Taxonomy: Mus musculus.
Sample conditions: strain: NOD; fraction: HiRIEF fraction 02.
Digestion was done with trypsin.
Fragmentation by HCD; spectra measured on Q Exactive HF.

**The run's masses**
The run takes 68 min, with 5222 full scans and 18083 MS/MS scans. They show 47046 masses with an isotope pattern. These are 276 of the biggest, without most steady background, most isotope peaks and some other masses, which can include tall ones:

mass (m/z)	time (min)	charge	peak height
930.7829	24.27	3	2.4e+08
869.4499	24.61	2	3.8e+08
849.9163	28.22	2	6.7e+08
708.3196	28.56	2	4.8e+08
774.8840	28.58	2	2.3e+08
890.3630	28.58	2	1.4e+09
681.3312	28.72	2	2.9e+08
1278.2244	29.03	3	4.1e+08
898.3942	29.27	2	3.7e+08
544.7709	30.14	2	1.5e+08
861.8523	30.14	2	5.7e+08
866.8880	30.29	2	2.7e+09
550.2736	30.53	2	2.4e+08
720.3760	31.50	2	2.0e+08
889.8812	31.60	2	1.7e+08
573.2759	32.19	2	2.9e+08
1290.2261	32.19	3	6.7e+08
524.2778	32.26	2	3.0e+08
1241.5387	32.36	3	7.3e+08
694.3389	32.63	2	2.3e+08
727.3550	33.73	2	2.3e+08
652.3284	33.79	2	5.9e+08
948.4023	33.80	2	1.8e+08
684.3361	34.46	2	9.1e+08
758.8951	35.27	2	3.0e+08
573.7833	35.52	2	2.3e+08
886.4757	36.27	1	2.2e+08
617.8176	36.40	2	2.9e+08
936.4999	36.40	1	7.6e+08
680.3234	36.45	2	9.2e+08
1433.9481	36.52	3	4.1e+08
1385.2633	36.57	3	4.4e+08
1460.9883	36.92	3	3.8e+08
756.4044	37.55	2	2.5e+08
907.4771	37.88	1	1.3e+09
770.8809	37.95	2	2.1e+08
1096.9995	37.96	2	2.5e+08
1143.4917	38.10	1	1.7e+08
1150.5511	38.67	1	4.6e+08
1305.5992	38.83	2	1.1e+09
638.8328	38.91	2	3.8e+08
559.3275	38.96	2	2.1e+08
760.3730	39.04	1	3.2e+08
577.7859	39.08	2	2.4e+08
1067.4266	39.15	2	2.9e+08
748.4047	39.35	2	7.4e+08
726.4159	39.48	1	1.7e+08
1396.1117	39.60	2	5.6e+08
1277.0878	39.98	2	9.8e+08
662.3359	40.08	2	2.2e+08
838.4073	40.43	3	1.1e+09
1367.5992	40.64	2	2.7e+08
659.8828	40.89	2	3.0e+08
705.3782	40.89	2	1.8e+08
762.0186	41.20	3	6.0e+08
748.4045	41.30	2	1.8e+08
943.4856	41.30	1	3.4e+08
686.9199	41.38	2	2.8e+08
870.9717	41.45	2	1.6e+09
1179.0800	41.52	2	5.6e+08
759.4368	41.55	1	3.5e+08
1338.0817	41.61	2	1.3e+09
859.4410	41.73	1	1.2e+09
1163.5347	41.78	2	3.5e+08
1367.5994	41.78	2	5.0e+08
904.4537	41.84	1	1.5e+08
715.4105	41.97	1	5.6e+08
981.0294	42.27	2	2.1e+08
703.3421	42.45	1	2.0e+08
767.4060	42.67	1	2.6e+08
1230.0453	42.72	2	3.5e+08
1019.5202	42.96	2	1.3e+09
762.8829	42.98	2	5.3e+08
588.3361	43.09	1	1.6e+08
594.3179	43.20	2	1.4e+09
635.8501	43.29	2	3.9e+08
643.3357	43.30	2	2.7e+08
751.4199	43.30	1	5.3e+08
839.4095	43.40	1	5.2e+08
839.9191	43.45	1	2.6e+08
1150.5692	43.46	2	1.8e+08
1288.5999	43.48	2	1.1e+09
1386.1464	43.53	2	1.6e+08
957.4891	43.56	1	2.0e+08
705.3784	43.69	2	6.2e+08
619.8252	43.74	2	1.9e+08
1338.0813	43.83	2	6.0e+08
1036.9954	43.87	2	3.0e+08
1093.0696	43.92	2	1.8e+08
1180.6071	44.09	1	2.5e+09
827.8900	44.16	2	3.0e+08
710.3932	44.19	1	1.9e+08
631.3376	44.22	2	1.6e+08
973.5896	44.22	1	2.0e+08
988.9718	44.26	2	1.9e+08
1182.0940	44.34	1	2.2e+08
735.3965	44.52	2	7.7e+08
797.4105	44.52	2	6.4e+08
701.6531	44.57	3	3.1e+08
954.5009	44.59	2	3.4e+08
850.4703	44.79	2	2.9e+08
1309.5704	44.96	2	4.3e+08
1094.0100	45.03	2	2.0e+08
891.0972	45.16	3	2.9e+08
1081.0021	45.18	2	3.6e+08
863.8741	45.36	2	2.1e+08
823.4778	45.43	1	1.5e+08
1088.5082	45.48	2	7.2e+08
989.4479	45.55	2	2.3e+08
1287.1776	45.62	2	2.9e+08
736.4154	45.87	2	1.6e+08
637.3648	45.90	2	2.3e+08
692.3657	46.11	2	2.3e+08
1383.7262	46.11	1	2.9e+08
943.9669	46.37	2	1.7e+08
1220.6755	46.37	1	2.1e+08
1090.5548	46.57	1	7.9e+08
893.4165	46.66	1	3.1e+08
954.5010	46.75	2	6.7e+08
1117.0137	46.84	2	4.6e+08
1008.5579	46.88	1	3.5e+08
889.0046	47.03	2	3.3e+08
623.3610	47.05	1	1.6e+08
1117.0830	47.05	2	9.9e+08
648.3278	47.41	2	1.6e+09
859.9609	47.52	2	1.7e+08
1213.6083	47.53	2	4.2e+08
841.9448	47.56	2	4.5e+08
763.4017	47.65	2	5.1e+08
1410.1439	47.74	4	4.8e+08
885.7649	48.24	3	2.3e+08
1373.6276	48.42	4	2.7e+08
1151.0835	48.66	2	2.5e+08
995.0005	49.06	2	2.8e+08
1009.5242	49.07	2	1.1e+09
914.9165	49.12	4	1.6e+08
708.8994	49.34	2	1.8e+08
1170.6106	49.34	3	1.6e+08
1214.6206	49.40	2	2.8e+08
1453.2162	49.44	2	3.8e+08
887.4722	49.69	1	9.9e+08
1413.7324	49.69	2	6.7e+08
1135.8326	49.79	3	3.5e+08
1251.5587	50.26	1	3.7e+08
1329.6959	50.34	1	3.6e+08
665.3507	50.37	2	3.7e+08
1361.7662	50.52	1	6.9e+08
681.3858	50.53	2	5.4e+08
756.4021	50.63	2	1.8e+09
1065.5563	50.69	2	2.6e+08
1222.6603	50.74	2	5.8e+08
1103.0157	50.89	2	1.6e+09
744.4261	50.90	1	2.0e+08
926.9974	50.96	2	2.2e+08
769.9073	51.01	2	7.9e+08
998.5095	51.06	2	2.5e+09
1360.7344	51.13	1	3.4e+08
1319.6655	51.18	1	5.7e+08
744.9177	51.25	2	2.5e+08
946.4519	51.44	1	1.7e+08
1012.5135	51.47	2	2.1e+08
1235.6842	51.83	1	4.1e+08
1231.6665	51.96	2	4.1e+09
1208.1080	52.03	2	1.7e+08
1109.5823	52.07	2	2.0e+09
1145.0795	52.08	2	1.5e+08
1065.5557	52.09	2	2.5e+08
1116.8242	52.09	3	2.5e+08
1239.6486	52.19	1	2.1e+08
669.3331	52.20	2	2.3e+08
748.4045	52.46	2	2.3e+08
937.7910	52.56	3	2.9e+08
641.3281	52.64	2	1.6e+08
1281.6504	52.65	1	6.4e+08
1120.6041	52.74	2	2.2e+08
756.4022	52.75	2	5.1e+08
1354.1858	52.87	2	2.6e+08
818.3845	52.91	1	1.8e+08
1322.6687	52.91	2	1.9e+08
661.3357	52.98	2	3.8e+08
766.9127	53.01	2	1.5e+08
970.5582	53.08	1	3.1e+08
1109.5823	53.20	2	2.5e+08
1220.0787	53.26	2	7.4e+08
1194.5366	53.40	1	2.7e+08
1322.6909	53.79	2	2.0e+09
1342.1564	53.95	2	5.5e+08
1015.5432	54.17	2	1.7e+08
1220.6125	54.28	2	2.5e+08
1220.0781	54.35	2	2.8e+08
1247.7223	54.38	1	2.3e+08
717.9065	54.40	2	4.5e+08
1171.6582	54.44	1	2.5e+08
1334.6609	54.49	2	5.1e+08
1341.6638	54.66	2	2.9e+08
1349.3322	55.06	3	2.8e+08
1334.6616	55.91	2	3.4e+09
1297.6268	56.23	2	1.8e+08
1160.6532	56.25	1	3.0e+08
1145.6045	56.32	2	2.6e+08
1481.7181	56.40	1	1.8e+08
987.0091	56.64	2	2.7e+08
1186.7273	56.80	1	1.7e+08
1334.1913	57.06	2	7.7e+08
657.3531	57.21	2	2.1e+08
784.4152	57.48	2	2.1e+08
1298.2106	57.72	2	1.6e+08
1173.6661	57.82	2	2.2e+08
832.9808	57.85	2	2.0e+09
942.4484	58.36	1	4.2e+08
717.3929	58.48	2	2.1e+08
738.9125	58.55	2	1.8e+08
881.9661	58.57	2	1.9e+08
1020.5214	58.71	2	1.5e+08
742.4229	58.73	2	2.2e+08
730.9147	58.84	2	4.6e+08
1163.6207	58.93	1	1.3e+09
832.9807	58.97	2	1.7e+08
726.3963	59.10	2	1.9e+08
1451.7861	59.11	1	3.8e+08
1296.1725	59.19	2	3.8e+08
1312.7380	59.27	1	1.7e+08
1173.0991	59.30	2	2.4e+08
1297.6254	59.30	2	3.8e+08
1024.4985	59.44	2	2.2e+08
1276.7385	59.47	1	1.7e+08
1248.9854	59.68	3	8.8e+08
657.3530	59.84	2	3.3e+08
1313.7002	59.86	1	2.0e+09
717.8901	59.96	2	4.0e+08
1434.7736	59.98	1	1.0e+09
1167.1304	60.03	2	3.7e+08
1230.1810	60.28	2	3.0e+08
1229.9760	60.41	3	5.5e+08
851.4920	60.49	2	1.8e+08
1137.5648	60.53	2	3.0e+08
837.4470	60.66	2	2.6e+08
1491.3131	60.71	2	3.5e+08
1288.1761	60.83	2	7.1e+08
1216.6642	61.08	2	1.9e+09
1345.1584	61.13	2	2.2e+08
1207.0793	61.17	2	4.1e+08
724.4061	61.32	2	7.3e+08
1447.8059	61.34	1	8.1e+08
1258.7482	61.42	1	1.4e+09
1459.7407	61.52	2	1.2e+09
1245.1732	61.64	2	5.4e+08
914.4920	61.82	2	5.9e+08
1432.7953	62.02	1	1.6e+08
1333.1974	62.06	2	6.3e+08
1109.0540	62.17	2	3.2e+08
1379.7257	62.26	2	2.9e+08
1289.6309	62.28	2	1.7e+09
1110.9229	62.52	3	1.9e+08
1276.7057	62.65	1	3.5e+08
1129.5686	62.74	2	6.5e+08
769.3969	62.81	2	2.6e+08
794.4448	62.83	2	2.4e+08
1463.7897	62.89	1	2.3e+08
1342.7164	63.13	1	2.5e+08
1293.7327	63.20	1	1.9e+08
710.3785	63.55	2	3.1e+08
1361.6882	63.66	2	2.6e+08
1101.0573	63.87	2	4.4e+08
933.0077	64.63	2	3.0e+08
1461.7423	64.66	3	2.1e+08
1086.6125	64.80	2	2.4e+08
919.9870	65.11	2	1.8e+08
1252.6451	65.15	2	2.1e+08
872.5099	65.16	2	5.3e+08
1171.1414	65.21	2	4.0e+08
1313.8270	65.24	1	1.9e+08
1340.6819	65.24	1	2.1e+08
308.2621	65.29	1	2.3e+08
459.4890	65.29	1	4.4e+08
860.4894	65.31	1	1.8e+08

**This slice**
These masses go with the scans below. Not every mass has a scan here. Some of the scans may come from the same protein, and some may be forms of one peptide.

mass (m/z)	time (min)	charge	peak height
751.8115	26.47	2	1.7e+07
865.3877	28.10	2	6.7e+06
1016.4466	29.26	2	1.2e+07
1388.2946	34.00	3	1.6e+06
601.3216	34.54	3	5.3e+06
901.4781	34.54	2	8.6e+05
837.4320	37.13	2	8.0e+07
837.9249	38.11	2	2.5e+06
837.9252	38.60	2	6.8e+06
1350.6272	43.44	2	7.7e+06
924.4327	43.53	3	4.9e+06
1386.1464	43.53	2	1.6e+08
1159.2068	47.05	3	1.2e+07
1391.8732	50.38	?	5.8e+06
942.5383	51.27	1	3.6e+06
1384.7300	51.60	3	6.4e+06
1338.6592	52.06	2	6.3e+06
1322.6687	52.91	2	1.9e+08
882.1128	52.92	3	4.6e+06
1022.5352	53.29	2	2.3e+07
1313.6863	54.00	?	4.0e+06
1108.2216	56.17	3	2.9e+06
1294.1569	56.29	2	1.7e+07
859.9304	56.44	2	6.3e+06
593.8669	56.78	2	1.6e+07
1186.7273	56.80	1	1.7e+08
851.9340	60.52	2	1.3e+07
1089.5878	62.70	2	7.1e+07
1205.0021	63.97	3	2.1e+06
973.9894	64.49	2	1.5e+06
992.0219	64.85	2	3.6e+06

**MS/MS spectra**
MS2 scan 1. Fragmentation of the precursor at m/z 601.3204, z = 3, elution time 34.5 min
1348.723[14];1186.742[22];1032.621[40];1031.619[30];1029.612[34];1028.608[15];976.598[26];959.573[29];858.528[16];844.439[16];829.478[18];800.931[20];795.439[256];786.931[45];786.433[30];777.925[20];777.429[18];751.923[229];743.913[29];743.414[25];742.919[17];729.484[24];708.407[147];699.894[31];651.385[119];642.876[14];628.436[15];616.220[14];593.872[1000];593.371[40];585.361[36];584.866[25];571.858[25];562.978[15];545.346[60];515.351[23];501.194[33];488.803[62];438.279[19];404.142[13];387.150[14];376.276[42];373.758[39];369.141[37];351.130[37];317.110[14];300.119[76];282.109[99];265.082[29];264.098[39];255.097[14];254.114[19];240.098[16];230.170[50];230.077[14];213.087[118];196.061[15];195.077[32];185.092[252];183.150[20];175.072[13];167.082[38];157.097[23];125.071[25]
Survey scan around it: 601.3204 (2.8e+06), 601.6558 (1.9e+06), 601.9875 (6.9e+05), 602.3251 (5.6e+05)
Fragment ions: 175.072 internal SS, 185.092 a2, 195.077 b2-H2O, 213.087 b2, 230.077 internal ND, 230.170 intact tag, 282.109 b3-H2O, 300.119 b3, 317.110 internal SND, 369.141 b4-H2O, 373.758 y4(2+), 376.276 y1, 387.150 b4, 404.142 internal SSND, 438.279 y5(2+), 488.803 y6(2+), 501.194 b5, 515.351 y2-NH3, 545.346 y7(2+), 562.978 y13(3+), 584.866 y8-H2O(2+), 585.361 y8-NH3(2+), 593.872 y8(2+), 616.220 b6, 628.436 y3-NH3, 642.876 y9-NH3(2+), 651.385 y9(2+), 699.894 y10-NH3(2+), 708.407 y10(2+), 729.484 y4-NH3, 742.919 y11-H2O(2+), 743.414 y11-NH3(2+), 743.913 y11-NH3(2+) isotope, 751.923 y11(2+), 786.433 y12-H2O(2+), 786.931 y12-NH3(2+), 795.439 y12(2+), 858.528 y5-NH3, 959.573 y6-NH3, 976.598 y6, 1186.742 y8
Ranking:
1. DPSSNDPLTETIRK[+229.1629] (confidence 0.99)

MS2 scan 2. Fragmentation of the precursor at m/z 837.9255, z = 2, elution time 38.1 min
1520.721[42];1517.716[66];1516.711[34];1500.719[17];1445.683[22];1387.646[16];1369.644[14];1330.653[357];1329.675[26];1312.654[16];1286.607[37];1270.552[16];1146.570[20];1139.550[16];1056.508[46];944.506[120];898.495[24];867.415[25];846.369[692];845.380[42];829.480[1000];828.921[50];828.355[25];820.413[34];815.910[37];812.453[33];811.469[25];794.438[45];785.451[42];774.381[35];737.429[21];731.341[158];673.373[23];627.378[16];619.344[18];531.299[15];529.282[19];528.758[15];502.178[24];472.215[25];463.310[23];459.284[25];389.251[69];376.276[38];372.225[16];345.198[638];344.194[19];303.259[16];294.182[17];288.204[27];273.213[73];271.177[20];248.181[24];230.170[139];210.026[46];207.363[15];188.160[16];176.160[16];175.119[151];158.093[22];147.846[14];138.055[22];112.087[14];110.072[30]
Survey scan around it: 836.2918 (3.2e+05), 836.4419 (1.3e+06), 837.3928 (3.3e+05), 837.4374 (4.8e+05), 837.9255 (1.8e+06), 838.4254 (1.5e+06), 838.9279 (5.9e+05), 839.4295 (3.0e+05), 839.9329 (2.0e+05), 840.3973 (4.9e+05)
Fragment ions: 112.087 imm. R-NH3, 158.093 y1-NH3, 175.119 y1, 230.170 intact tag, 271.177 y2-NH3, 288.204 y2, 345.198 b1, 372.225 y3-NH3, 389.251 y3, 502.178 internal PSSN[+0.9840]D, 529.282 b3, 619.344 y5, 731.341 b5, 811.469 y7-H2O, 812.453 y7-NH3, 828.355 b6-H2O, 828.921 parent-H2O(2+), 829.480 y7, 846.369 b6, 944.506 y8, 1056.508 b8, 1139.550 b9-H2O, 1146.570 y10, 1286.607 b10, 1330.653 y12, 1369.644 b11-H2O, 1387.646 b11, 1500.719 b12
Ranking:
1. [+229.1629]-DPSSN[+0.9840]DPLTETIR (confidence 0.98)

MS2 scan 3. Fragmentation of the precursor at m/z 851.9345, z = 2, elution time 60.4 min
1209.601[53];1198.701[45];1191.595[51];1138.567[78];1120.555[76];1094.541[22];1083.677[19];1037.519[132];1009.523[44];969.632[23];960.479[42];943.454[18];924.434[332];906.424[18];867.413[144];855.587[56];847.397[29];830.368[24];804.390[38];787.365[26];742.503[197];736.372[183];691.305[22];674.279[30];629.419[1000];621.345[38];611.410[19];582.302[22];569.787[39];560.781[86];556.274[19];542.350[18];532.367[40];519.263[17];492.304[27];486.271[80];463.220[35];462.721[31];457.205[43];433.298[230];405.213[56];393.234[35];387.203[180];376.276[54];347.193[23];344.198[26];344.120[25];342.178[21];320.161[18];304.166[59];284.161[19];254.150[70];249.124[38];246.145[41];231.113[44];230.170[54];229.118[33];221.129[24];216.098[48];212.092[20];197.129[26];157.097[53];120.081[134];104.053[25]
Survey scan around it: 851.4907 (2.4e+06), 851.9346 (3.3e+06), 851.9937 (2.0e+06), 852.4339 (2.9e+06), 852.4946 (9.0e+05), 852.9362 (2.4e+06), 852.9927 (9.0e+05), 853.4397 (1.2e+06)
Fragment ions: 104.053 imm. M, 120.081 imm. F, 229.118 y2-NH3, 230.170 intact tag, 246.145 y2, 320.161 internal TAF, 347.193 y3, 393.234 b1, 492.304 b2, 621.345 b3, 736.372 b4, 867.413 b5, 906.424 b6-H2O, 924.434 b6, 1009.523 a7, 1037.519 b7, 1120.555 b8-H2O, 1138.567 b8, 1191.595 b9-H2O, 1209.601 b9
Ranking:
1. [+229.1629]-YVEDMGLTAFTNL (confidence 0.99)

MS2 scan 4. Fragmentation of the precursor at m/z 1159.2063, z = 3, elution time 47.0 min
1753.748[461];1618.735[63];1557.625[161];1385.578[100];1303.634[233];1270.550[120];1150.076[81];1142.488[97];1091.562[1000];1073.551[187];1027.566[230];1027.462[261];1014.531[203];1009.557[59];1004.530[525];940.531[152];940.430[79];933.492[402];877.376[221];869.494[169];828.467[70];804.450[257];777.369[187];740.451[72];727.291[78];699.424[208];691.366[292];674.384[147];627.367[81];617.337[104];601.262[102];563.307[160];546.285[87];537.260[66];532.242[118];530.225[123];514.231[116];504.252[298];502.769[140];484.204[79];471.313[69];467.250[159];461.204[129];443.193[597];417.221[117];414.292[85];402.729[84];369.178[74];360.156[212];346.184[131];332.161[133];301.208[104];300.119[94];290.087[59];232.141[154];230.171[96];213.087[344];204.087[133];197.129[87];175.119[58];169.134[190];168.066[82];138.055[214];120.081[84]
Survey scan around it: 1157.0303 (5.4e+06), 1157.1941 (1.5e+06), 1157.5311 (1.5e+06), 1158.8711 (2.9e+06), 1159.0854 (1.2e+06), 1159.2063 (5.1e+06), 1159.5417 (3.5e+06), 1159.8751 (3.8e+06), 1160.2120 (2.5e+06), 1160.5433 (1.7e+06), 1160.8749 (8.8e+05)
Fragment ions: 120.081 imm. F, 169.134 internal VP-CO, 175.119 y1, 197.129 internal VP, 213.087 internal PD, 230.171 intact tag, 232.141 y2, 300.119 internal SPD, 346.184 y3, 360.156 internal PDF, 369.178 internal PVGD, 417.221 y4, 461.204 internal PDFT, 484.204 internal PVGDD, 504.252 y5, 514.231 y9(2+), 532.242 internal PDFTA, 563.307 b3, 617.337 y6, 627.367 b4-CH4SO, 691.366 b4, 740.451 b5-CH4SO, 777.369 y7, 804.450 b5, 869.494 b6-CH4SO, 877.376 y16(2+), 933.492 b6, 940.430 y8, 940.531 b7-CH4SO, 1004.530 b7, 1027.462 y9, 1027.566 b8-CH4SO, 1073.551 b8-H2O, 1091.562 b8, 1142.488 y10, 1270.550 y11, 1303.634 b10, 1385.578 y12, 1557.625 y14, 1753.748 y16
Ranking:
1. [+229.1629]-M[+15.9949]SVQLEASPDFTAVPVGDDQDSYC[+57.0215]LSANGR with an M+1 precursor (confidence 0.99)

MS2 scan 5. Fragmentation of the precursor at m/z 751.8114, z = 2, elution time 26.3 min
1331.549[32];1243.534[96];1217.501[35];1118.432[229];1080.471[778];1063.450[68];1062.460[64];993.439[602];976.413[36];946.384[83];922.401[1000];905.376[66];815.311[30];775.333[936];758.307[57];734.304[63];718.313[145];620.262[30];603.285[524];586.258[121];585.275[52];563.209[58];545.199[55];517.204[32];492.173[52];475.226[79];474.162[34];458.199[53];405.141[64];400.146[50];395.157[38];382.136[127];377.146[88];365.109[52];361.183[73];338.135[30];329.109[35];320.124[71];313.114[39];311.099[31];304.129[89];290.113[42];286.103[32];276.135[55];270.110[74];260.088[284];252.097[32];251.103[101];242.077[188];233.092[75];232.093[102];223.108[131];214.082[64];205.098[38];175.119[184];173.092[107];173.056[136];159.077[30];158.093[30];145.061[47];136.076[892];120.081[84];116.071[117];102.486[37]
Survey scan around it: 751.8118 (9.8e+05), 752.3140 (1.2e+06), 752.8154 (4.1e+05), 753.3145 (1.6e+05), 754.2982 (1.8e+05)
Fragment ions: 120.081 imm. F, 136.076 imm. Y, 145.061 a2, 158.093 y1-NH3, 159.077 internal SA, 173.056 b2, 175.119 y1, 205.098 internal FG, 223.108 internal SY-CO, 232.093 a3, 233.092 internal SY-H2O, 242.077 b3-H2O, 251.103 internal SY, 260.088 b3, 276.135 internal AFG, 320.124 internal FGD, 338.135 internal SYS, 361.183 y3, 395.157 internal GSYS, 405.141 b4-H2O, 458.199 y4-NH3, 475.226 y4, 492.173 b5-H2O, 563.209 b6-H2O, 585.275 y5-H2O, 586.258 y5-NH3, 603.285 y5, 718.313 y6, 758.307 y7-NH3, 775.333 y7, 905.376 y8-NH3, 922.401 y8, 976.413 y9-NH3, 993.439 y9, 1062.460 y10-H2O, 1063.450 y10-NH3, 1080.471 y10, 1243.534 y11
Ranking:
1. DGSYSAFGDQNGER (confidence 0.99)

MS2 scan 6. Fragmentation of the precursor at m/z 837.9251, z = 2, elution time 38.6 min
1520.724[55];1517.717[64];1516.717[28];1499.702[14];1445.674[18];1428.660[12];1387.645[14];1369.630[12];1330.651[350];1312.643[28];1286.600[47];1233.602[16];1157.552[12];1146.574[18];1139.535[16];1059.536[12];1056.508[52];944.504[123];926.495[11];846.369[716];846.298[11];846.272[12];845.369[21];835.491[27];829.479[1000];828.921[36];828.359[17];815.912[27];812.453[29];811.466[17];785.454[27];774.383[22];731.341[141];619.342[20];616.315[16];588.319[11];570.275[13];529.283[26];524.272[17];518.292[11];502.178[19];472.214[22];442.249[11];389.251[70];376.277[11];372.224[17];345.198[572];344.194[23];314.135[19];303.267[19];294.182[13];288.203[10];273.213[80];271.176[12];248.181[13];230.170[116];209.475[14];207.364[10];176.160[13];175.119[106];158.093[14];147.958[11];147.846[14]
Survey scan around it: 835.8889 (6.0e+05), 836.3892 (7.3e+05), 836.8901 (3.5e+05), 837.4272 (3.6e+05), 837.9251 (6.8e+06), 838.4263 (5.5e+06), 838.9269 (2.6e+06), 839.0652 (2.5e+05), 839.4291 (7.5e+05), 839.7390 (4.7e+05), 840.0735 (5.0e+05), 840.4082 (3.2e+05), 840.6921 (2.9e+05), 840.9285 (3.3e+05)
Same precursor as scan 2. The peaks in common include scan 2's y1, y2, y3, y5, y7, y8, y10 and y12.
Fragment ions: 158.093 y1-NH3, 175.119 y1, 230.170 intact tag, 271.176 y2-NH3, 288.203 y2, 345.198 b1, 372.224 y3-NH3, 389.251 y3, 442.249 b2, 502.178 internal PSSN[+0.9840]D, 518.292 y4, 529.283 b3, 588.319 a4, 616.315 b4, 619.342 y5, 731.341 b5, 811.466 y7-H2O, 812.453 y7-NH3, 828.359 b6-H2O, 828.921 parent-H2O(2+), 829.479 y7, 846.369 b6, 926.495 y8-H2O, 944.504 y8, 1056.508 b8, 1059.536 y9, 1139.535 b9-H2O, 1146.574 y10, 1157.552 b9, 1233.602 y11, 1286.600 b10, 1312.643 y12-H2O, 1330.651 y12, 1369.630 b11-H2O, 1387.645 b11
Ranking:
1. [+229.1629]-DPSSN[+0.9840]DPLTETIR (confidence 0.99)

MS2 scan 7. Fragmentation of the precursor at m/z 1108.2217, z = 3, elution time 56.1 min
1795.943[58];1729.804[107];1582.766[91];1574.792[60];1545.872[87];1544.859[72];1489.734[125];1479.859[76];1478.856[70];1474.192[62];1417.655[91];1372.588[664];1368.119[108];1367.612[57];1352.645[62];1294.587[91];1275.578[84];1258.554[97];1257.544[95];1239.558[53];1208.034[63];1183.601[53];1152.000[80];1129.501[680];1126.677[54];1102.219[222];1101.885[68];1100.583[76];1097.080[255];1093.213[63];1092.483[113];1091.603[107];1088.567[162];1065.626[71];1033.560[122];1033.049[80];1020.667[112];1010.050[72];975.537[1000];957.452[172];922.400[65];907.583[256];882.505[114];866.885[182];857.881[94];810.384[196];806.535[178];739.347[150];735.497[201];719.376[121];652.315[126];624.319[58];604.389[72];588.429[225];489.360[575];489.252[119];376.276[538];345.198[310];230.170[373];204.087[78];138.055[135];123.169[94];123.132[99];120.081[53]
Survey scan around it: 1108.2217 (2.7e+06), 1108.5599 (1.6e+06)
Fragment ions: 120.081 imm. F, 230.170 intact tag, 345.198 b1, 376.276 y1, 489.252 b3, 489.360 y2, 588.429 y3, 624.319 a4, 652.315 b4, 735.497 y4, 739.347 b5, 806.535 y5, 810.384 b6, 857.881 b14(2+), 882.505 y13(2+), 907.583 y6, 922.400 b15(2+), 957.452 b7, 975.537 y15(2+), 1020.667 y7, 1033.049 y16(2+), 1033.560 y16(2+) isotope, 1088.567 y17-NH3(2+), 1097.080 y17(2+), 1101.885 parent-H2O(3+), 1102.219 parent-NH3(3+), 1129.501 b9, 1208.034 b20(2+), 1239.558 b10-H2O, 1258.554 b21(2+), 1367.612 b23(2+), 1368.119 b23(2+) isotope, 1372.588 b11, 1478.856 y11, 1479.859 y11 isotope
Ranking:
1. [+229.1629]-DGSYSAFGDQN[+0.9840]GEREGNTWLTAFVLK[+229.1629] with an M+1 precursor (confidence 0.90)

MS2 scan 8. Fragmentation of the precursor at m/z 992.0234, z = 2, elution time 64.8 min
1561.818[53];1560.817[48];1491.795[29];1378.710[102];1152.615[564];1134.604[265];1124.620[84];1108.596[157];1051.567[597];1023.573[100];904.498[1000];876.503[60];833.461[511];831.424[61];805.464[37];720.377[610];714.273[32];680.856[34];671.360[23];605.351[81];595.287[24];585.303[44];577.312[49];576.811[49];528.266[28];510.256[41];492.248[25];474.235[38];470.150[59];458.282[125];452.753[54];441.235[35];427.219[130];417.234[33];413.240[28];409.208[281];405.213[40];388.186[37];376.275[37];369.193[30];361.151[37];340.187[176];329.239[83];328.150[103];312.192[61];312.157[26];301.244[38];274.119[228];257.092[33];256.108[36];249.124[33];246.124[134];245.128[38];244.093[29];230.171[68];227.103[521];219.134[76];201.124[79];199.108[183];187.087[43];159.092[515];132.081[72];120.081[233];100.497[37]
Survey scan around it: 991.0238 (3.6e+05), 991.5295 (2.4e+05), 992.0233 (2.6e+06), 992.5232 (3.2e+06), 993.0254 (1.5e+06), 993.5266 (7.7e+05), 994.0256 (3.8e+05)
Fragment ions: 120.081 imm. F, 159.092 imm. W, 199.108 internal TP, 201.124 y2-H2O, 219.134 y2, 227.103 internal PE, 230.171 intact tag, 246.124 internal SW-CO, 249.124 internal FT, 256.108 internal SW-H2O, 274.119 internal SW, 301.244 a1, 328.150 internal TPE, 329.239 b1, 340.187 internal PEI, 361.151 internal SWS, 405.213 y3, 427.219 internal PEIS, 441.235 internal TPEI, 458.282 b2, 474.235 y4-H2O, 492.248 y4, 605.351 b3, 720.377 b4, 805.464 a5, 831.424 y7, 833.461 b5, 876.503 a6, 904.498 b6, 1023.573 a7, 1051.567 b7, 1124.620 a8, 1134.604 b8-H2O, 1152.615 b8, 1378.710 b10, 1491.795 b11, 1560.817 b12-H2O, 1561.818 b12-H2O isotope
Ranking:
1. [+229.1629]-VEFDLAFTPEISWSL (confidence 0.99)

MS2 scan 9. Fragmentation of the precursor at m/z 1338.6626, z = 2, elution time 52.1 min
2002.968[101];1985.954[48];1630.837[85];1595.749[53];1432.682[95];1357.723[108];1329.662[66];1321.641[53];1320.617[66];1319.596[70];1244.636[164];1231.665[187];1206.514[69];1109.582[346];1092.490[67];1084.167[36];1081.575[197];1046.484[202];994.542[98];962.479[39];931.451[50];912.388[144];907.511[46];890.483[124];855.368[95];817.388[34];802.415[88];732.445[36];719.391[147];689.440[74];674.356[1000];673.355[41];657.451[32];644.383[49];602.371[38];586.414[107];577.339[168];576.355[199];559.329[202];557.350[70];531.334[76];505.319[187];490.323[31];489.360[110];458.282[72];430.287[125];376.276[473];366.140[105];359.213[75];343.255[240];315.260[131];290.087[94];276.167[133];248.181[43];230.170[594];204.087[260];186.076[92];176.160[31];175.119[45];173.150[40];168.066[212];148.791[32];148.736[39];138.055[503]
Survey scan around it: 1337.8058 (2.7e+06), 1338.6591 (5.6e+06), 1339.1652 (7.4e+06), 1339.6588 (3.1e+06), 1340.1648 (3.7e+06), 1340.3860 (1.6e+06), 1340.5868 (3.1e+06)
Fragment ions: 230.170 intact tag, 315.260 a1, 343.255 b1, 376.276 y1, 430.287 b2, 505.319 y2, 531.334 a3, 559.329 b3, 576.355 y3, 674.356 b4, 689.440 y4, 802.415 b5, 890.483 y5-NH3, 907.511 y5, 931.451 b6, 994.542 y6, 1046.484 b7, 1081.575 y7, 1206.514 b8, 1244.636 y8, 1319.596 b9, 1329.662 parent-H2O(2+), 1357.723 y9, 1432.682 b10, 1595.749 b11, 1630.837 y11, 1985.954 y14-NH3, 2002.968 y14
Ranking:
1. [+229.1629]-LSEDQEDC[+57.0215]ILYSSW[+31.9898]LAEK[+229.1629] (confidence 0.90)

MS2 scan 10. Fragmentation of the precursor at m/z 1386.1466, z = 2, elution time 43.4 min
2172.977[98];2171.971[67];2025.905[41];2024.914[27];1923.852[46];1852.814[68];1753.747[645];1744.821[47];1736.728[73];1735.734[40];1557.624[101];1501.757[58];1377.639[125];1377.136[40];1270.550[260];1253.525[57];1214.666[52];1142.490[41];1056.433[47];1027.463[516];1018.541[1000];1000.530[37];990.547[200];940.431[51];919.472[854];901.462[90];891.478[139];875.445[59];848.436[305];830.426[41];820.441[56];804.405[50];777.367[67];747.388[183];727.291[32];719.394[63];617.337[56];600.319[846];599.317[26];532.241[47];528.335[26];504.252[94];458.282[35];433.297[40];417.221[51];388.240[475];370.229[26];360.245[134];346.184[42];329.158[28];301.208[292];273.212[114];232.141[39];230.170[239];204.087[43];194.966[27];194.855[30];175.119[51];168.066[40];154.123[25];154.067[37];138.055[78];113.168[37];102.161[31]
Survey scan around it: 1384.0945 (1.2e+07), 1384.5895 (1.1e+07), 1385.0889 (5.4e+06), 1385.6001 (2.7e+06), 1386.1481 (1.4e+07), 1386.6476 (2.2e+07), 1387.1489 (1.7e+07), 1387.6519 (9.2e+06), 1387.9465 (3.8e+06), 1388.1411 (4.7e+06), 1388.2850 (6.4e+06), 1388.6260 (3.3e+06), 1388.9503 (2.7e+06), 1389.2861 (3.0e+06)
Fragment ions: 175.119 y1, 230.170 intact tag, 232.141 y2, 273.212 a1, 301.208 b1, 329.158 y3-NH3, 346.184 y3, 360.245 a2, 370.229 b2-H2O, 388.240 b2, 417.221 y4, 504.252 y5, 532.241 internal PDFTA, 600.319 b4, 617.337 y6, 719.394 a5, 747.388 b5, 777.367 y7, 820.441 a6, 830.426 b6-H2O, 848.436 b6, 891.478 a7, 901.462 b7-H2O, 919.472 b7, 940.431 y8, 990.547 a8, 1000.530 b8-H2O, 1018.541 b8, 1027.463 y9, 1142.490 y10, 1214.666 b10, 1253.525 y11-NH3, 1270.550 y11, 1377.136 parent-H2O(2+), 1377.639 parent-NH3(2+), 1557.624 y14, 1735.734 y16-H2O, 1736.728 y16-NH3, 1744.821 b15, 1753.747 y16, 1852.814 y17, 1923.852 y18, 2024.914 y19, 2025.905 y19 isotope, 2171.971 y20, 2172.977 y20 isotope
Ranking:
1. [+229.1629]-ASPDFTAVPVGDDQDSYC[+57.0215]LSANGR (confidence 0.99)

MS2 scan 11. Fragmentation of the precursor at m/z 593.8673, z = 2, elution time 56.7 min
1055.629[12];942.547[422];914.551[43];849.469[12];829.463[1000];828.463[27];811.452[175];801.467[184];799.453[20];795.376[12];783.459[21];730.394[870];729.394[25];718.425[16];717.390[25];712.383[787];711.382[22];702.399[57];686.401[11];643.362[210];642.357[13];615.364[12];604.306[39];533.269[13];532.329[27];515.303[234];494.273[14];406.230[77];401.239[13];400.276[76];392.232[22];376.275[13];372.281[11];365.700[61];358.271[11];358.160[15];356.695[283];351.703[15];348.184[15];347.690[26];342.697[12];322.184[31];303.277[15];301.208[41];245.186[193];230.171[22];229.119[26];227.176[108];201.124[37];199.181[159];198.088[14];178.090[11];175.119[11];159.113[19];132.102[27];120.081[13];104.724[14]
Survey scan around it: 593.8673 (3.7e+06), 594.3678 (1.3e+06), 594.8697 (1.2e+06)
Fragment ions: 132.102 y1, 227.176 y2-H2O, 230.171 intact tag, 245.186 y2, 301.208 b1, 358.271 y3, 372.281 a2, 400.276 b2, 515.303 b3, 615.364 a4, 643.362 b4, 702.399 a5, 712.383 b5-H2O, 730.394 b5, 801.467 a6, 811.452 b6-H2O, 829.463 b6, 914.551 a7, 942.547 b7, 1055.629 b8
Ranking:
1. [+229.1629]-AVDQSVLLL (confidence 0.99)

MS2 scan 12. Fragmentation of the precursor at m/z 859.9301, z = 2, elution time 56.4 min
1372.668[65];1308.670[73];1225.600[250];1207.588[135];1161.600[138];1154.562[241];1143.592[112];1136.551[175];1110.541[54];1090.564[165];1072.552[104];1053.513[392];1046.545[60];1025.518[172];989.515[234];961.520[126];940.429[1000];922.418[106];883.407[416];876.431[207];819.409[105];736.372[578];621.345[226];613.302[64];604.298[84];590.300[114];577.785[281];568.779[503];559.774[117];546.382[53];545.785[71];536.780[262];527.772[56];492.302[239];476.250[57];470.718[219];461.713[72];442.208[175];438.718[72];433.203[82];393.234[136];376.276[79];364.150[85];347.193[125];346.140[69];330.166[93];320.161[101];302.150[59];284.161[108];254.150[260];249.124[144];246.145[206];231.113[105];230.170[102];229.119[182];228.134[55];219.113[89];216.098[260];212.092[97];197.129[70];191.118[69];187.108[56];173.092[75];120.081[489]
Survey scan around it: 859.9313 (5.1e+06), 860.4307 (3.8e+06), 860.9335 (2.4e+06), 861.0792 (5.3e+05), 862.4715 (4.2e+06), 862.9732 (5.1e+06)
Compared with scan 3, the neutral mass is about 15.99 Da heavier. Recurring here: scan 3's b1, b2, b3, b4, y2 and y3. Moved by the same mass: scan 3's b5 to 883.407, b6 to 940.429, b7 to 1053.513, b8 to 1154.562, b9 to 1225.600.
Fragment ions: 120.081 imm. F, 173.092 internal TA, 191.118 internal AF-CO, 216.098 internal TN, 219.113 internal AF, 228.134 y2-H2O, 229.119 y2-NH3, 230.170 intact tag, 231.113 internal FT-H2O, 246.145 y2, 249.124 internal FT, 302.150 internal TAF-H2O, 320.161 internal TAF, 330.166 y3-NH3, 347.193 y3, 393.234 b1, 476.250 y4-H2O, 492.302 b2, 621.345 b3, 736.372 b4, 819.409 b5-CH4SO, 876.431 b6-CH4SO, 883.407 b5, 922.418 b6-H2O, 940.429 b6, 989.515 b7-CH4SO, 1025.518 a7, 1053.513 b7, 1090.564 b8-CH4SO, 1136.551 b8-H2O, 1154.562 b8, 1161.600 b9-CH4SO, 1207.588 b9-H2O, 1225.600 b9, 1308.670 b10-CH4SO, 1372.668 b10
Ranking:
1. [+229.1629]-YVEDM[+15.9949]GLTAFTNL (confidence 0.99)

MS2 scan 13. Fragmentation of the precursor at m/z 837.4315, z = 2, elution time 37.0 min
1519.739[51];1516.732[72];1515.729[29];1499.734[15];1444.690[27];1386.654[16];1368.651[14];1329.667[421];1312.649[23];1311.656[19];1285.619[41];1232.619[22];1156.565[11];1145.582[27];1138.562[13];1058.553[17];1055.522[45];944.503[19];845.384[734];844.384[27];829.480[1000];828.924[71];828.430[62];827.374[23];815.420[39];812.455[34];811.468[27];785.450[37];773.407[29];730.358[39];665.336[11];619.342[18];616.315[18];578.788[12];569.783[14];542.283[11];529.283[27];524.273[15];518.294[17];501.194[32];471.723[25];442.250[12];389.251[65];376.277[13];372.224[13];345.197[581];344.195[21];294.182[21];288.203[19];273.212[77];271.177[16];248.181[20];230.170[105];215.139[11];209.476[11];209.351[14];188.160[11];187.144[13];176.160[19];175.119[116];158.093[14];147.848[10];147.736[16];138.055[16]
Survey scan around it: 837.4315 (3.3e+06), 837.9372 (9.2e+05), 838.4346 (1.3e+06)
Relative to scan 6, the neutral mass is about 0.99 Da lighter. The peaks in common include that scan's b4, y1, y2, y3, y4, y5, y7 and y8. Moved by the same mass: scan 6's b5 to 730.358, b6 to 845.384, b8 to 1055.522, b9 to 1156.565, b10 to 1285.619.
Fragment ions: 158.093 y1-NH3, 175.119 y1, 187.144 internal LT-CO, 215.139 internal LT, 230.170 intact tag, 271.177 y2-NH3, 288.203 y2, 345.197 b1, 372.224 y3-NH3, 389.251 y3, 442.250 b2, 501.194 internal PSSND, 518.294 y4, 529.283 b3, 542.283 internal PLTET, 616.315 b4, 619.342 y5, 665.336 y12(2+), 730.358 b5, 811.468 y7-H2O, 812.455 y7-NH3, 827.374 b6-H2O, 828.430 parent-H2O(2+), 828.924 parent-NH3(2+), 829.480 y7, 845.384 b6, 944.503 y8, 1055.522 b8, 1058.553 y9, 1138.562 b9-H2O, 1145.582 y10, 1156.565 b9, 1232.619 y11, 1285.619 b10, 1311.656 y12-H2O, 1312.649 y12-NH3, 1329.667 y12, 1368.651 b11-H2O, 1386.654 b11, 1499.734 b12
Ranking:
1. [+229.1629]-DPSSNDPLTETIR (confidence 0.99)

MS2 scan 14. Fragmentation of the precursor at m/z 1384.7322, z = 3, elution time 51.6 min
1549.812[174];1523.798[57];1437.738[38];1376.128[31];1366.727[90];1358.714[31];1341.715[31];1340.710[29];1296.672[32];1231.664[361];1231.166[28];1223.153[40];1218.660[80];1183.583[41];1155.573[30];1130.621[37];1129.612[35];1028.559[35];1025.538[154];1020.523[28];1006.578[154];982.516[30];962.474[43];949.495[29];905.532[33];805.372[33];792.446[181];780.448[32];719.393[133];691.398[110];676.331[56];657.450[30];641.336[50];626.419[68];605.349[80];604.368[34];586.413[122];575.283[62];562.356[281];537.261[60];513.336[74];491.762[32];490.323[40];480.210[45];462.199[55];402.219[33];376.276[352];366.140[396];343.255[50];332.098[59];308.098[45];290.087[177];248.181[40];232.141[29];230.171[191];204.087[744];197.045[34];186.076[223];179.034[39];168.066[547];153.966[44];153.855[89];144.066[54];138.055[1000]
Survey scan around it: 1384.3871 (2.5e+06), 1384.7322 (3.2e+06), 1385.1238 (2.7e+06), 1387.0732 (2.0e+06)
Fragment ions: 230.171 intact tag, 376.276 y1, 562.356 y2, 691.398 y3, 792.446 y4, 905.532 y5, 1006.578 y6, 1218.660 y8, 1549.812 y11
Ranking:
1. [+229.1629]-FPETWVWDIVTVNSTGLAEVEMTVPDTITEWK[+229.1629] (confidence 0.90)

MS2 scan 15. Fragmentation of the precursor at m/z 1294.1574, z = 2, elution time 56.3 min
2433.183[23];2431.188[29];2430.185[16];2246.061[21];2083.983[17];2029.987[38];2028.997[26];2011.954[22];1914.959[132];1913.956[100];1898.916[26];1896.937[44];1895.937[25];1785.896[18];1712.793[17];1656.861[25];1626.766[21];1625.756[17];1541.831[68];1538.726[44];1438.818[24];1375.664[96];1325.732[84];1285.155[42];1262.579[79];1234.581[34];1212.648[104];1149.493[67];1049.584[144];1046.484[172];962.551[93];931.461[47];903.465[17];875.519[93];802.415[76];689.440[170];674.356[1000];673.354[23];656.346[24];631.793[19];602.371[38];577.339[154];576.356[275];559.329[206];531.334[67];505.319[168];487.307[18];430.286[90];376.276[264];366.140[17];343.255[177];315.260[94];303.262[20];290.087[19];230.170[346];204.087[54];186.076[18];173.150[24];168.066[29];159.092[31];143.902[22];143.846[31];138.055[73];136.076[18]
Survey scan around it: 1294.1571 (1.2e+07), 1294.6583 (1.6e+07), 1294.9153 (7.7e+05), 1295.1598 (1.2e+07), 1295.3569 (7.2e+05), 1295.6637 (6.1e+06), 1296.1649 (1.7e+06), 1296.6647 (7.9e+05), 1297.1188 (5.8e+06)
Compared with scan 9, the neutral mass is about 89.01 Da lighter. The peaks in common include scan 9's b4, b5, b6, b7, y1, y2, y3 and y4. Moved by the same mass: scan 9's y11 to 1541.831, y14 to 1913.956.
Fragment ions: 136.076 imm. Y, 159.092 imm. W, 230.170 intact tag, 315.260 a1, 343.255 b1, 376.276 y1, 430.286 b2, 487.307 y2-H2O, 505.319 y2, 531.334 a3, 559.329 b3, 576.356 y3, 656.346 b4-H2O, 674.356 b4, 689.440 y4, 802.415 b5, 875.519 y5, 903.465 a6, 931.461 b6, 962.551 y6, 1046.484 b7, 1049.584 y7, 1149.493 b8, 1212.648 y8, 1234.581 a9, 1262.579 b9, 1285.155 parent-H2O(2+), 1325.732 y9, 1375.664 b10, 1438.818 y10, 1538.726 b11, 1541.831 y11, 1625.756 b12, 1626.766 b12 isotope, 1656.861 y12, 1712.793 b13, 1785.896 y13, 1895.937 y14-H2O, 1896.937 y14-NH3, 1913.956 y14, 1914.959 y14 isotope, 2011.954 b15, 2028.997 y15, 2029.987 y15 isotope
Ranking:
1. [+229.1629]-LSEDQEDCILYSSWLAEK[+229.1629] (confidence 0.99)

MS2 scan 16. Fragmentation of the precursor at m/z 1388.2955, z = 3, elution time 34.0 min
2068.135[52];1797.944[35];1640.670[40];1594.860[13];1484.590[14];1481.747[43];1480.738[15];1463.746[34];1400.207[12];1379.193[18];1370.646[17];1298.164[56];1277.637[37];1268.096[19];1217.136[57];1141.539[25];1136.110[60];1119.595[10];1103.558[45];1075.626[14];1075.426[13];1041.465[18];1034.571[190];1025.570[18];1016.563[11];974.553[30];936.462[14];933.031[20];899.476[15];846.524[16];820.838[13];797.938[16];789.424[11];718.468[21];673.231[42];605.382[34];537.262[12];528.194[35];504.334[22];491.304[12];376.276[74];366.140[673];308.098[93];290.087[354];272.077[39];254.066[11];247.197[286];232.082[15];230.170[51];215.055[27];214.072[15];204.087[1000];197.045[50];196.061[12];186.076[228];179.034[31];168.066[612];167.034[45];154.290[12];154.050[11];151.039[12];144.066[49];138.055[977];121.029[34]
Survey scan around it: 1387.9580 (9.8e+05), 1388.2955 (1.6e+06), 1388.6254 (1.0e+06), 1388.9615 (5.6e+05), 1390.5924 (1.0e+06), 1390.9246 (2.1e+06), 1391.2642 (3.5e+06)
Fragment ions: -
Ranking: not identified

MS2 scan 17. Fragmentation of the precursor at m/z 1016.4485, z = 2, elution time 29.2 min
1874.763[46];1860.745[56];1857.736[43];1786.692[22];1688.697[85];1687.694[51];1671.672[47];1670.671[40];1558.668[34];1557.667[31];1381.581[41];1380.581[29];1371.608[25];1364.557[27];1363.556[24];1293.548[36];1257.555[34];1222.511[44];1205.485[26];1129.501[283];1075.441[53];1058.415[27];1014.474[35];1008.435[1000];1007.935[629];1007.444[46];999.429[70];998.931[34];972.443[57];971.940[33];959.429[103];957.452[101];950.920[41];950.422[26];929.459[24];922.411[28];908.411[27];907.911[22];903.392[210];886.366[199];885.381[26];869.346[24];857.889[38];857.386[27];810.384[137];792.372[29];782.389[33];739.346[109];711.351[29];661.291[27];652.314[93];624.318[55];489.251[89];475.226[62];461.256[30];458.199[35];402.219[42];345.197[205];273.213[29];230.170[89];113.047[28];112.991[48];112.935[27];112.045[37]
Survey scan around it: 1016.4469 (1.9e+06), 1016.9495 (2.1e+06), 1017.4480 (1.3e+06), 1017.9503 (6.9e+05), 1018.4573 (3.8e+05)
Fragment ions: 230.170 intact tag, 345.197 b1, 402.219 b2, 458.199 y4-NH3, 461.256 a3, 475.226 y4, 489.251 b3, 624.318 a4, 652.314 b4, 661.291 y6, 711.351 a5, 739.346 b5, 782.389 a6, 792.372 b6-H2O, 810.384 b6, 857.386 b14(2+), 857.889 b14(2+) isotope, 885.381 y8-H2O, 886.366 y8-NH3, 903.392 y8, 929.459 a7, 950.422 b16(2+), 950.920 b16(2+) isotope, 957.452 b7, 1007.444 parent-H2O(2+), 1007.935 parent-NH3(2+), 1008.435 parent-NH3(2+) isotope, 1014.474 b8, 1058.415 y10-NH3, 1075.441 y10, 1129.501 b9, 1205.485 y11-NH3, 1222.511 y11, 1257.555 b10, 1293.548 y12, 1363.556 y13-NH3, 1364.557 y13-NH3 isotope, 1371.608 b11, 1380.581 y13, 1381.581 y13 isotope, 1557.667 b13, 1558.668 b13 isotope, 1670.671 y16-NH3, 1671.672 y16-NH3 isotope, 1687.694 y16, 1688.697 y16 isotope
Ranking:
1. [+229.1629]-DGSYSAFGDQNGEREGN (confidence 0.99)

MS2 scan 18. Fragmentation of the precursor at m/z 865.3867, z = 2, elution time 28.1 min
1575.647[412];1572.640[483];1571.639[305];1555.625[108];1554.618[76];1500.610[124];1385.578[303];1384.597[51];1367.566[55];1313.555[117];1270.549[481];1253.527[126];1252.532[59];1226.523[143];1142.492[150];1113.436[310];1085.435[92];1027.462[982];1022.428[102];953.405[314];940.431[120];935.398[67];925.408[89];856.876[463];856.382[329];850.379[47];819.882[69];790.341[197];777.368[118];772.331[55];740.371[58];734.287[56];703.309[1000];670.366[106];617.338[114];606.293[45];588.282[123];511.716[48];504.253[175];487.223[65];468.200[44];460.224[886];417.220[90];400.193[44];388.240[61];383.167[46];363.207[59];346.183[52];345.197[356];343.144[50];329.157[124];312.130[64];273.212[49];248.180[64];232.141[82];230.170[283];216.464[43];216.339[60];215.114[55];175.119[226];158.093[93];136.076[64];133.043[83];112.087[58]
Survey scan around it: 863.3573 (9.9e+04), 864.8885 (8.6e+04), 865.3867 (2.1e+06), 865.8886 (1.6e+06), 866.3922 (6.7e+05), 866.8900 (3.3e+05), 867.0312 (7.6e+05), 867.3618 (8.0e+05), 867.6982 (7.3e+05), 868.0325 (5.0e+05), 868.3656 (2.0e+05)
Compared with scan 10, this peptide measures about 1041.52 Da lighter. The peaks in common include that scan's y4, y5, y6, y7, y8, y9, y10 and y11. Shifted by that mass: that scan's b15 to 703.309 (b4 here).
Fragment ions: 112.087 imm. R-NH3, 133.043 imm. C(cam), 136.076 imm. Y, 158.093 y1-NH3, 175.119 y1, 215.114 y2-NH3, 230.170 intact tag, 232.141 y2, 329.157 y3-NH3, 345.197 b1, 346.183 y3, 400.193 y4-NH3, 417.220 y4, 460.224 b2, 487.223 y5-NH3, 504.253 y5, 588.282 b3, 617.338 y6, 703.309 b4, 772.331 b5-H2O, 777.368 y7, 790.341 b5, 856.382 parent-H2O(2+), 856.876 parent-NH3(2+), 925.408 a6, 935.398 b6-H2O, 940.431 y8, 953.405 b6, 1027.462 y9, 1085.435 a7, 1113.436 b7, 1142.492 y10, 1226.523 b8, 1252.532 y11-H2O, 1253.527 y11-NH3, 1270.549 y11, 1313.555 b9, 1367.566 b10-NH3, 1384.597 b10, 1385.578 y12
Ranking:
1. [+229.1629]-DDQDSYC[+57.0215]LSANGR (confidence 0.99)

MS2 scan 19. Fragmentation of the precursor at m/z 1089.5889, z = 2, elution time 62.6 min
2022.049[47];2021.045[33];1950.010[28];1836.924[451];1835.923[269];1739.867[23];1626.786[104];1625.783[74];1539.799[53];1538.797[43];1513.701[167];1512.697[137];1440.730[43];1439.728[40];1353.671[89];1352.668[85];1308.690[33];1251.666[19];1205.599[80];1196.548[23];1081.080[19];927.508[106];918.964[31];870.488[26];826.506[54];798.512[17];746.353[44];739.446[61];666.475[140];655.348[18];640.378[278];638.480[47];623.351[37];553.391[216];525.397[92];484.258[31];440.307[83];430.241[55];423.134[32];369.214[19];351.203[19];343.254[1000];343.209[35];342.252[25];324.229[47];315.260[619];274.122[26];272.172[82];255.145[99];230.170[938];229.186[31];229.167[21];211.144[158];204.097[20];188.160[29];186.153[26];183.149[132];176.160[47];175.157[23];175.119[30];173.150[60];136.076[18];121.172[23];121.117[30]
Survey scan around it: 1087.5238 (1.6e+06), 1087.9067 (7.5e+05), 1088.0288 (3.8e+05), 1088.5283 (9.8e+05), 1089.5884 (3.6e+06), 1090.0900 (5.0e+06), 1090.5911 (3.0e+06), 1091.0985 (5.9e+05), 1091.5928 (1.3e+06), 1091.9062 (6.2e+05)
Fragment ions: 136.076 imm. Y, 175.119 y1, 183.149 internal PI-CO, 211.144 internal PI, 230.170 intact tag, 255.145 y2-NH3, 272.172 y2, 274.122 internal IC[+57.0215], 315.260 a1, 324.229 internal PII, 343.209 y3, 343.254 b1, 369.214 internal PISA, 423.134 internal C[+57.0215]FD, 430.241 y4, 440.307 b2, 484.258 internal PIIC[+57.0215], 525.397 a3, 553.391 b3, 623.351 y6-NH3, 638.480 a4, 640.378 y6, 666.475 b4, 739.446 y7, 746.353 internal PIIC[+57.0215]FD, 798.512 a5, 826.506 b5, 870.488 y8, 927.508 y9, 1081.080 parent-NH3(2+), 1205.599 y11, 1251.666 b8, 1308.690 b9, 1352.668 y12, 1353.671 y12 isotope, 1439.728 b10, 1440.730 b10 isotope, 1512.697 y13, 1513.701 y13 isotope, 1538.797 b11, 1539.799 b11 isotope, 1625.783 y14, 1626.786 y14 isotope, 1835.923 y16, 1836.924 y16 isotope
Ranking:
1. [+229.1629]-LPIIC[+57.0215]FDYGMVPISAPR (confidence 0.99)

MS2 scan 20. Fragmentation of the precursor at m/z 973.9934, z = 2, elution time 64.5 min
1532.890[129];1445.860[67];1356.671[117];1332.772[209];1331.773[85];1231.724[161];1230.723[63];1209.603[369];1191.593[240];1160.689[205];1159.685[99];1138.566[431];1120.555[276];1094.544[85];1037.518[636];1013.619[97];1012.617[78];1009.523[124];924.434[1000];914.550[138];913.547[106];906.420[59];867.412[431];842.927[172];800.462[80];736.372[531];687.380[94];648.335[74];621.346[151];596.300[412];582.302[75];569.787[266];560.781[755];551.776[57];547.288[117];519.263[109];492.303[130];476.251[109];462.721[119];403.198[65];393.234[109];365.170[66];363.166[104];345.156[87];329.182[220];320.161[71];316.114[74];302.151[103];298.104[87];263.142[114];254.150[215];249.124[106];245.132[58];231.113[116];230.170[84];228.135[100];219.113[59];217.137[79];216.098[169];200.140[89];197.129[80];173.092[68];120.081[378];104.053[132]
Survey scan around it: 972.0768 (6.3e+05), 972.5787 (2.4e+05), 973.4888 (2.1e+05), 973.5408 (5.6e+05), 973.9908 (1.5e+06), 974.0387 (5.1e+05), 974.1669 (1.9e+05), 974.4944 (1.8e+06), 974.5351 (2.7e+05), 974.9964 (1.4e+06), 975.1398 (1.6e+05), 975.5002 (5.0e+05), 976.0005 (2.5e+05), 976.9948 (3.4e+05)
Against scan 3, the neutral mass is about 244.12 Da heavier. Shared peaks include scan 3's b2, b3, b4, b5, b6, b7, b8 and b9.
Fragment ions: 104.053 imm. M, 120.081 imm. F, 173.092 internal TA, 200.140 internal NL-CO, 216.098 internal TN, 219.113 internal AF, 228.135 internal NL, 230.170 intact tag, 231.113 internal FT-H2O, 245.132 y2-H2O, 249.124 internal FT, 263.142 y2, 302.151 internal MGL, 320.161 internal TAF, 329.182 internal TNL, 345.156 internal FTN-H2O, 363.166 internal FTN, 393.234 b1, 403.198 internal MGLT, 476.251 internal FTNL, 492.303 b2, 621.346 b3, 736.372 b4, 867.412 b5, 906.420 b6-H2O, 924.434 b6, 1009.523 a7, 1037.518 b7, 1120.555 b8-H2O, 1138.566 b8, 1191.593 b9-H2O, 1209.603 b9, 1356.671 b10
Ranking:
1. [+229.1629]-YVEDMGLTAFTNLMI (confidence 0.99)

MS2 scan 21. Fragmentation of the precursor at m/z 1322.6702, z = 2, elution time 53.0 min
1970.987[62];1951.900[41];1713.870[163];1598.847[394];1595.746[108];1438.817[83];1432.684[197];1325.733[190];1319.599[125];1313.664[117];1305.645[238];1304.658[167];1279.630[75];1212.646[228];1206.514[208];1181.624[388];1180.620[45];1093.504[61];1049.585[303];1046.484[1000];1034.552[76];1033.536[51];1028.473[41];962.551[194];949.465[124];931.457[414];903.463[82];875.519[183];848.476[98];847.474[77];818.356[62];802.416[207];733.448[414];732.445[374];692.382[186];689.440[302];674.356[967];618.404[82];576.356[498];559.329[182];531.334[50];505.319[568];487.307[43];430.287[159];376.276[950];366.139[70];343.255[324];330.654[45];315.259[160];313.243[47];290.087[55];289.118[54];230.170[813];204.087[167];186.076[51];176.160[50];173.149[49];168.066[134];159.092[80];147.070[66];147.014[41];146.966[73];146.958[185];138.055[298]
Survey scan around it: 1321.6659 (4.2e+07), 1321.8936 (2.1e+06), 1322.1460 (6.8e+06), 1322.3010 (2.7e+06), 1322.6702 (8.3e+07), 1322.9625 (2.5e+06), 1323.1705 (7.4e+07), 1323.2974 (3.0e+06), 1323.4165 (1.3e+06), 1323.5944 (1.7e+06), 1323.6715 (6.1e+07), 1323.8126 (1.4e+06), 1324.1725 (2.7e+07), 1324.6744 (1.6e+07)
Compared with scan 15, the neutral mass is about 57.03 Da heavier. The peaks in common include scan 15's y3, y4, y5, y6, y7, y8, y9 and y10. Shifted by that mass: that scan's b8 to 1206.514, b9 to 1319.599, b10 to 1432.684, b11 to 1595.746, y11 to 1598.847.
Fragment ions: 159.092 imm. W, 230.170 intact tag, 315.259 a1, 343.255 b1, 376.276 y1, 430.287 b2, 487.307 y2-H2O, 505.319 y2, 531.334 a3, 559.329 b3, 576.356 y3, 674.356 b4, 689.440 y4, 802.416 b5, 875.519 y5, 903.463 a6, 931.457 b6, 962.551 y6, 1028.473 b7-H2O, 1046.484 b7, 1049.585 y7, 1206.514 b8, 1212.646 y8, 1313.664 parent-H2O(2+), 1319.599 b9, 1325.733 y9, 1432.684 b10, 1438.817 y10, 1595.746 b11, 1598.847 y11, 1713.870 y12, 1970.987 y14
Ranking:
1. [+229.1629]-LSEDQEDC[+57.0215]ILYSSWLAEK[+229.1629] (confidence 0.99)

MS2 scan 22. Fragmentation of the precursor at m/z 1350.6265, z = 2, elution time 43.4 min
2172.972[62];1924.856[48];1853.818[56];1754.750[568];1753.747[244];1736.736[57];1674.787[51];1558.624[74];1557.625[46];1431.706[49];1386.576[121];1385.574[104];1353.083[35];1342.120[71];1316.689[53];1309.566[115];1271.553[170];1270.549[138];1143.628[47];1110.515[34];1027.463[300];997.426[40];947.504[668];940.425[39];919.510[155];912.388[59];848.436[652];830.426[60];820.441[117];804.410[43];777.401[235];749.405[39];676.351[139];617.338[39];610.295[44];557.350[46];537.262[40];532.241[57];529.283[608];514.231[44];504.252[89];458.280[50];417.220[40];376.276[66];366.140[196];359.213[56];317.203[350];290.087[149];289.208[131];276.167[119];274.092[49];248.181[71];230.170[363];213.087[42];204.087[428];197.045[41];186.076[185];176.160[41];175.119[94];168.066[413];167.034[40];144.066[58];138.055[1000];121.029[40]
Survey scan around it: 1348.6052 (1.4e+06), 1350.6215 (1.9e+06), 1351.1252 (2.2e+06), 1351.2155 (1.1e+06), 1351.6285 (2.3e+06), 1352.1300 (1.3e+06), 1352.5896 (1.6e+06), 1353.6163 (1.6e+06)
Compared with scan 10, this peptide measures about 71.04 Da lighter. Recurring here: that scan's y4, y5, y6, y8, y9, y11, y14 and y16. Moved by the same mass: that scan's b2 to 317.203 (b1 here), b4 to 529.283 (b3 here), b5 to 676.351 (b4 here), b6 to 777.401 (b5 here), b7 to 848.436 (b6 here).
Fragment ions: 175.119 y1, 213.087 internal PD, 230.170 intact tag, 289.208 a1, 317.203 b1, 417.220 y4, 504.252 y5, 529.283 b3, 532.241 internal PDFTA, 617.338 y6, 676.351 b4, 749.405 a5, 777.401 b5, 820.441 a6, 830.426 b6-H2O, 848.436 b6, 919.510 a7, 940.425 y8, 947.504 b7, 1027.463 y9, 1143.628 b9, 1270.549 y11, 1271.553 y11 isotope, 1342.120 parent-NH3(2+), 1385.574 y12, 1386.576 y12 isotope, 1557.625 y14, 1558.624 y14 isotope, 1753.747 y16
Ranking:
1. [+229.1629]-SPDFTAVPVGDDQDSYC[+57.0215]LSANGR (confidence 0.99)

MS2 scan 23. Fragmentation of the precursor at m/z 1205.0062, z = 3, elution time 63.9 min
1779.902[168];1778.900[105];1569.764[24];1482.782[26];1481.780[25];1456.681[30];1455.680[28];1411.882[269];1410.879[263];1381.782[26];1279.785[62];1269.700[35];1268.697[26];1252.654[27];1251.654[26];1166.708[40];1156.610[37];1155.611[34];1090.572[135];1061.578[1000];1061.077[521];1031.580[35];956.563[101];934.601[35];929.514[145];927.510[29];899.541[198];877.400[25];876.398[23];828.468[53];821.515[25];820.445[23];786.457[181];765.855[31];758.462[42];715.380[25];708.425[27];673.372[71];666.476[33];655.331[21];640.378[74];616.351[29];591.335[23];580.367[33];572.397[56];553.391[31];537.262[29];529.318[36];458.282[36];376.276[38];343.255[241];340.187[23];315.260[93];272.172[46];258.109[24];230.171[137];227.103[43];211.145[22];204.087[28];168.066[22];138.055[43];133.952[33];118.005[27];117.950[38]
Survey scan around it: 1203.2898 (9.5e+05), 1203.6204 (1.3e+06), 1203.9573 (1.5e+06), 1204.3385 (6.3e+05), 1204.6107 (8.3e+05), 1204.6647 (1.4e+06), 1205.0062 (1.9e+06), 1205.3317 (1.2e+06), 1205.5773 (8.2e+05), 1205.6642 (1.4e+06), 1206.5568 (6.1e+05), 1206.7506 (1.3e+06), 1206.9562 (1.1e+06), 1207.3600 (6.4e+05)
Against scan 19, this peptide measures about 1434.83 Da heavier. The peaks in common include scan 19's y2, y6 and y9.
Fragment ions: 230.171 intact tag, 272.172 y2, 640.378 y6, 927.510 y9, 1090.572 y10
Ranking:
1. [+229.1629]-GLTAFTNLM[+15.9949]IK[+229.1629]LPIIC[+57.0215]FDYGMVPISAPR (confidence 0.55)
2. another sequence or form (confidence 0.45)

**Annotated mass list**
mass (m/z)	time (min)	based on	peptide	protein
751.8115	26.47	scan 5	DGSYSAFGDQNGER	Mug1 (or a close relative)
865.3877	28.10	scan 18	[+229.1629]-DDQDSYC[+57.0215]LSANGR	Mug1
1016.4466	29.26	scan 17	[+229.1629]-DGSYSAFGDQNGEREGN	Mug1 (or a close relative)
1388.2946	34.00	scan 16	no label	-
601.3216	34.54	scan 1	DPSSNDPLTETIRK[+229.1629]	Mug1
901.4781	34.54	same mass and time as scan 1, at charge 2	DPSSNDPLTETIRK[+229.1629]	Mug1
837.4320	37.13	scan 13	[+229.1629]-DPSSNDPLTETIR	Mug1
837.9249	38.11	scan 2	[+229.1629]-DPSSN[+0.9840]DPLTETIR	Mug1
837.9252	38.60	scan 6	[+229.1629]-DPSSN[+0.9840]DPLTETIR	Mug1
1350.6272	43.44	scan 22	[+229.1629]-SPDFTAVPVGDDQDSYC[+57.0215]LSANGR	Mug1
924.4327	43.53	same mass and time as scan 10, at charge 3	[+229.1629]-ASPDFTAVPVGDDQDSYC[+57.0215]LSANGR	Mug1
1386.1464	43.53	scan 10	[+229.1629]-ASPDFTAVPVGDDQDSYC[+57.0215]LSANGR	Mug1
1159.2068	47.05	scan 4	[+229.1629]-M[+15.9949]SVQLEASPDFTAVPVGDDQDSYC[+57.0215]LSANGR with an M+1 precursor	Mug1
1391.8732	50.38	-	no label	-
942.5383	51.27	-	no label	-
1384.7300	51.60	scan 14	[+229.1629]-FPETWVWDIVTVNSTGLAEVEMTVPDTITEWK[+229.1629]	Mug1
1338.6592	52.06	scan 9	[+229.1629]-LSEDQEDC[+57.0215]ILYSSW[+31.9898]LAEK[+229.1629]	Mug1
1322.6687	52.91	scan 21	[+229.1629]-LSEDQEDC[+57.0215]ILYSSWLAEK[+229.1629]	Mug1
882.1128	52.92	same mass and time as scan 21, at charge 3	[+229.1629]-LSEDQEDC[+57.0215]ILYSSWLAEK[+229.1629]	Mug1
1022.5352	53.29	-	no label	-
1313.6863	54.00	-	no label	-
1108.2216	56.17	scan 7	[+229.1629]-DGSYSAFGDQN[+0.9840]GEREGNTWLTAFVLK[+229.1629] with an M+1 precursor	Mug1 (or a close relative)
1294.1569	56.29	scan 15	[+229.1629]-LSEDQEDCILYSSWLAEK[+229.1629]	Mug1
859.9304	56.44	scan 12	[+229.1629]-YVEDM[+15.9949]GLTAFTNL	Mug1
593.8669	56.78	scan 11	[+229.1629]-AVDQSVLLL	Mug1 (or a close relative)
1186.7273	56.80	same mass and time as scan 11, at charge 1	[+229.1629]-AVDQSVLLL	Mug1 (or a close relative)
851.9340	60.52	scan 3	[+229.1629]-YVEDMGLTAFTNL	Mug1
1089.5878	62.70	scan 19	[+229.1629]-LPIIC[+57.0215]FDYGMVPISAPR	Mug1
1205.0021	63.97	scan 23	[+229.1629]-GLTAFTNLM[+15.9949]IK[+229.1629]LPIIC[+57.0215]FDYGMVPISAPR (uncertain)	Mug1, if the peptide is right
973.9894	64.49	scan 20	[+229.1629]-YVEDMGLTAFTNLMI	Mug1
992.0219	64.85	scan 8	[+229.1629]-VEFDLAFTPEISWSL	Mug1

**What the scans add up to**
- Scans 1, 2, 3, 4, 5, 6, 7, 8, 9, 10, 11, 12, 13, 14, 15, 17, 18, 19, 20, 21 and 22: 16 peptides of Murinoglobulin-1 (Mug1, P28665). These scans cover residues 591-599, 627-644, 660-674, 676-707, 722-735, 737-768, 826-855 and 1024-1049 of its 1476 residues. 4 of the peptides could also come from a close relative. Scan 23 may belong here too.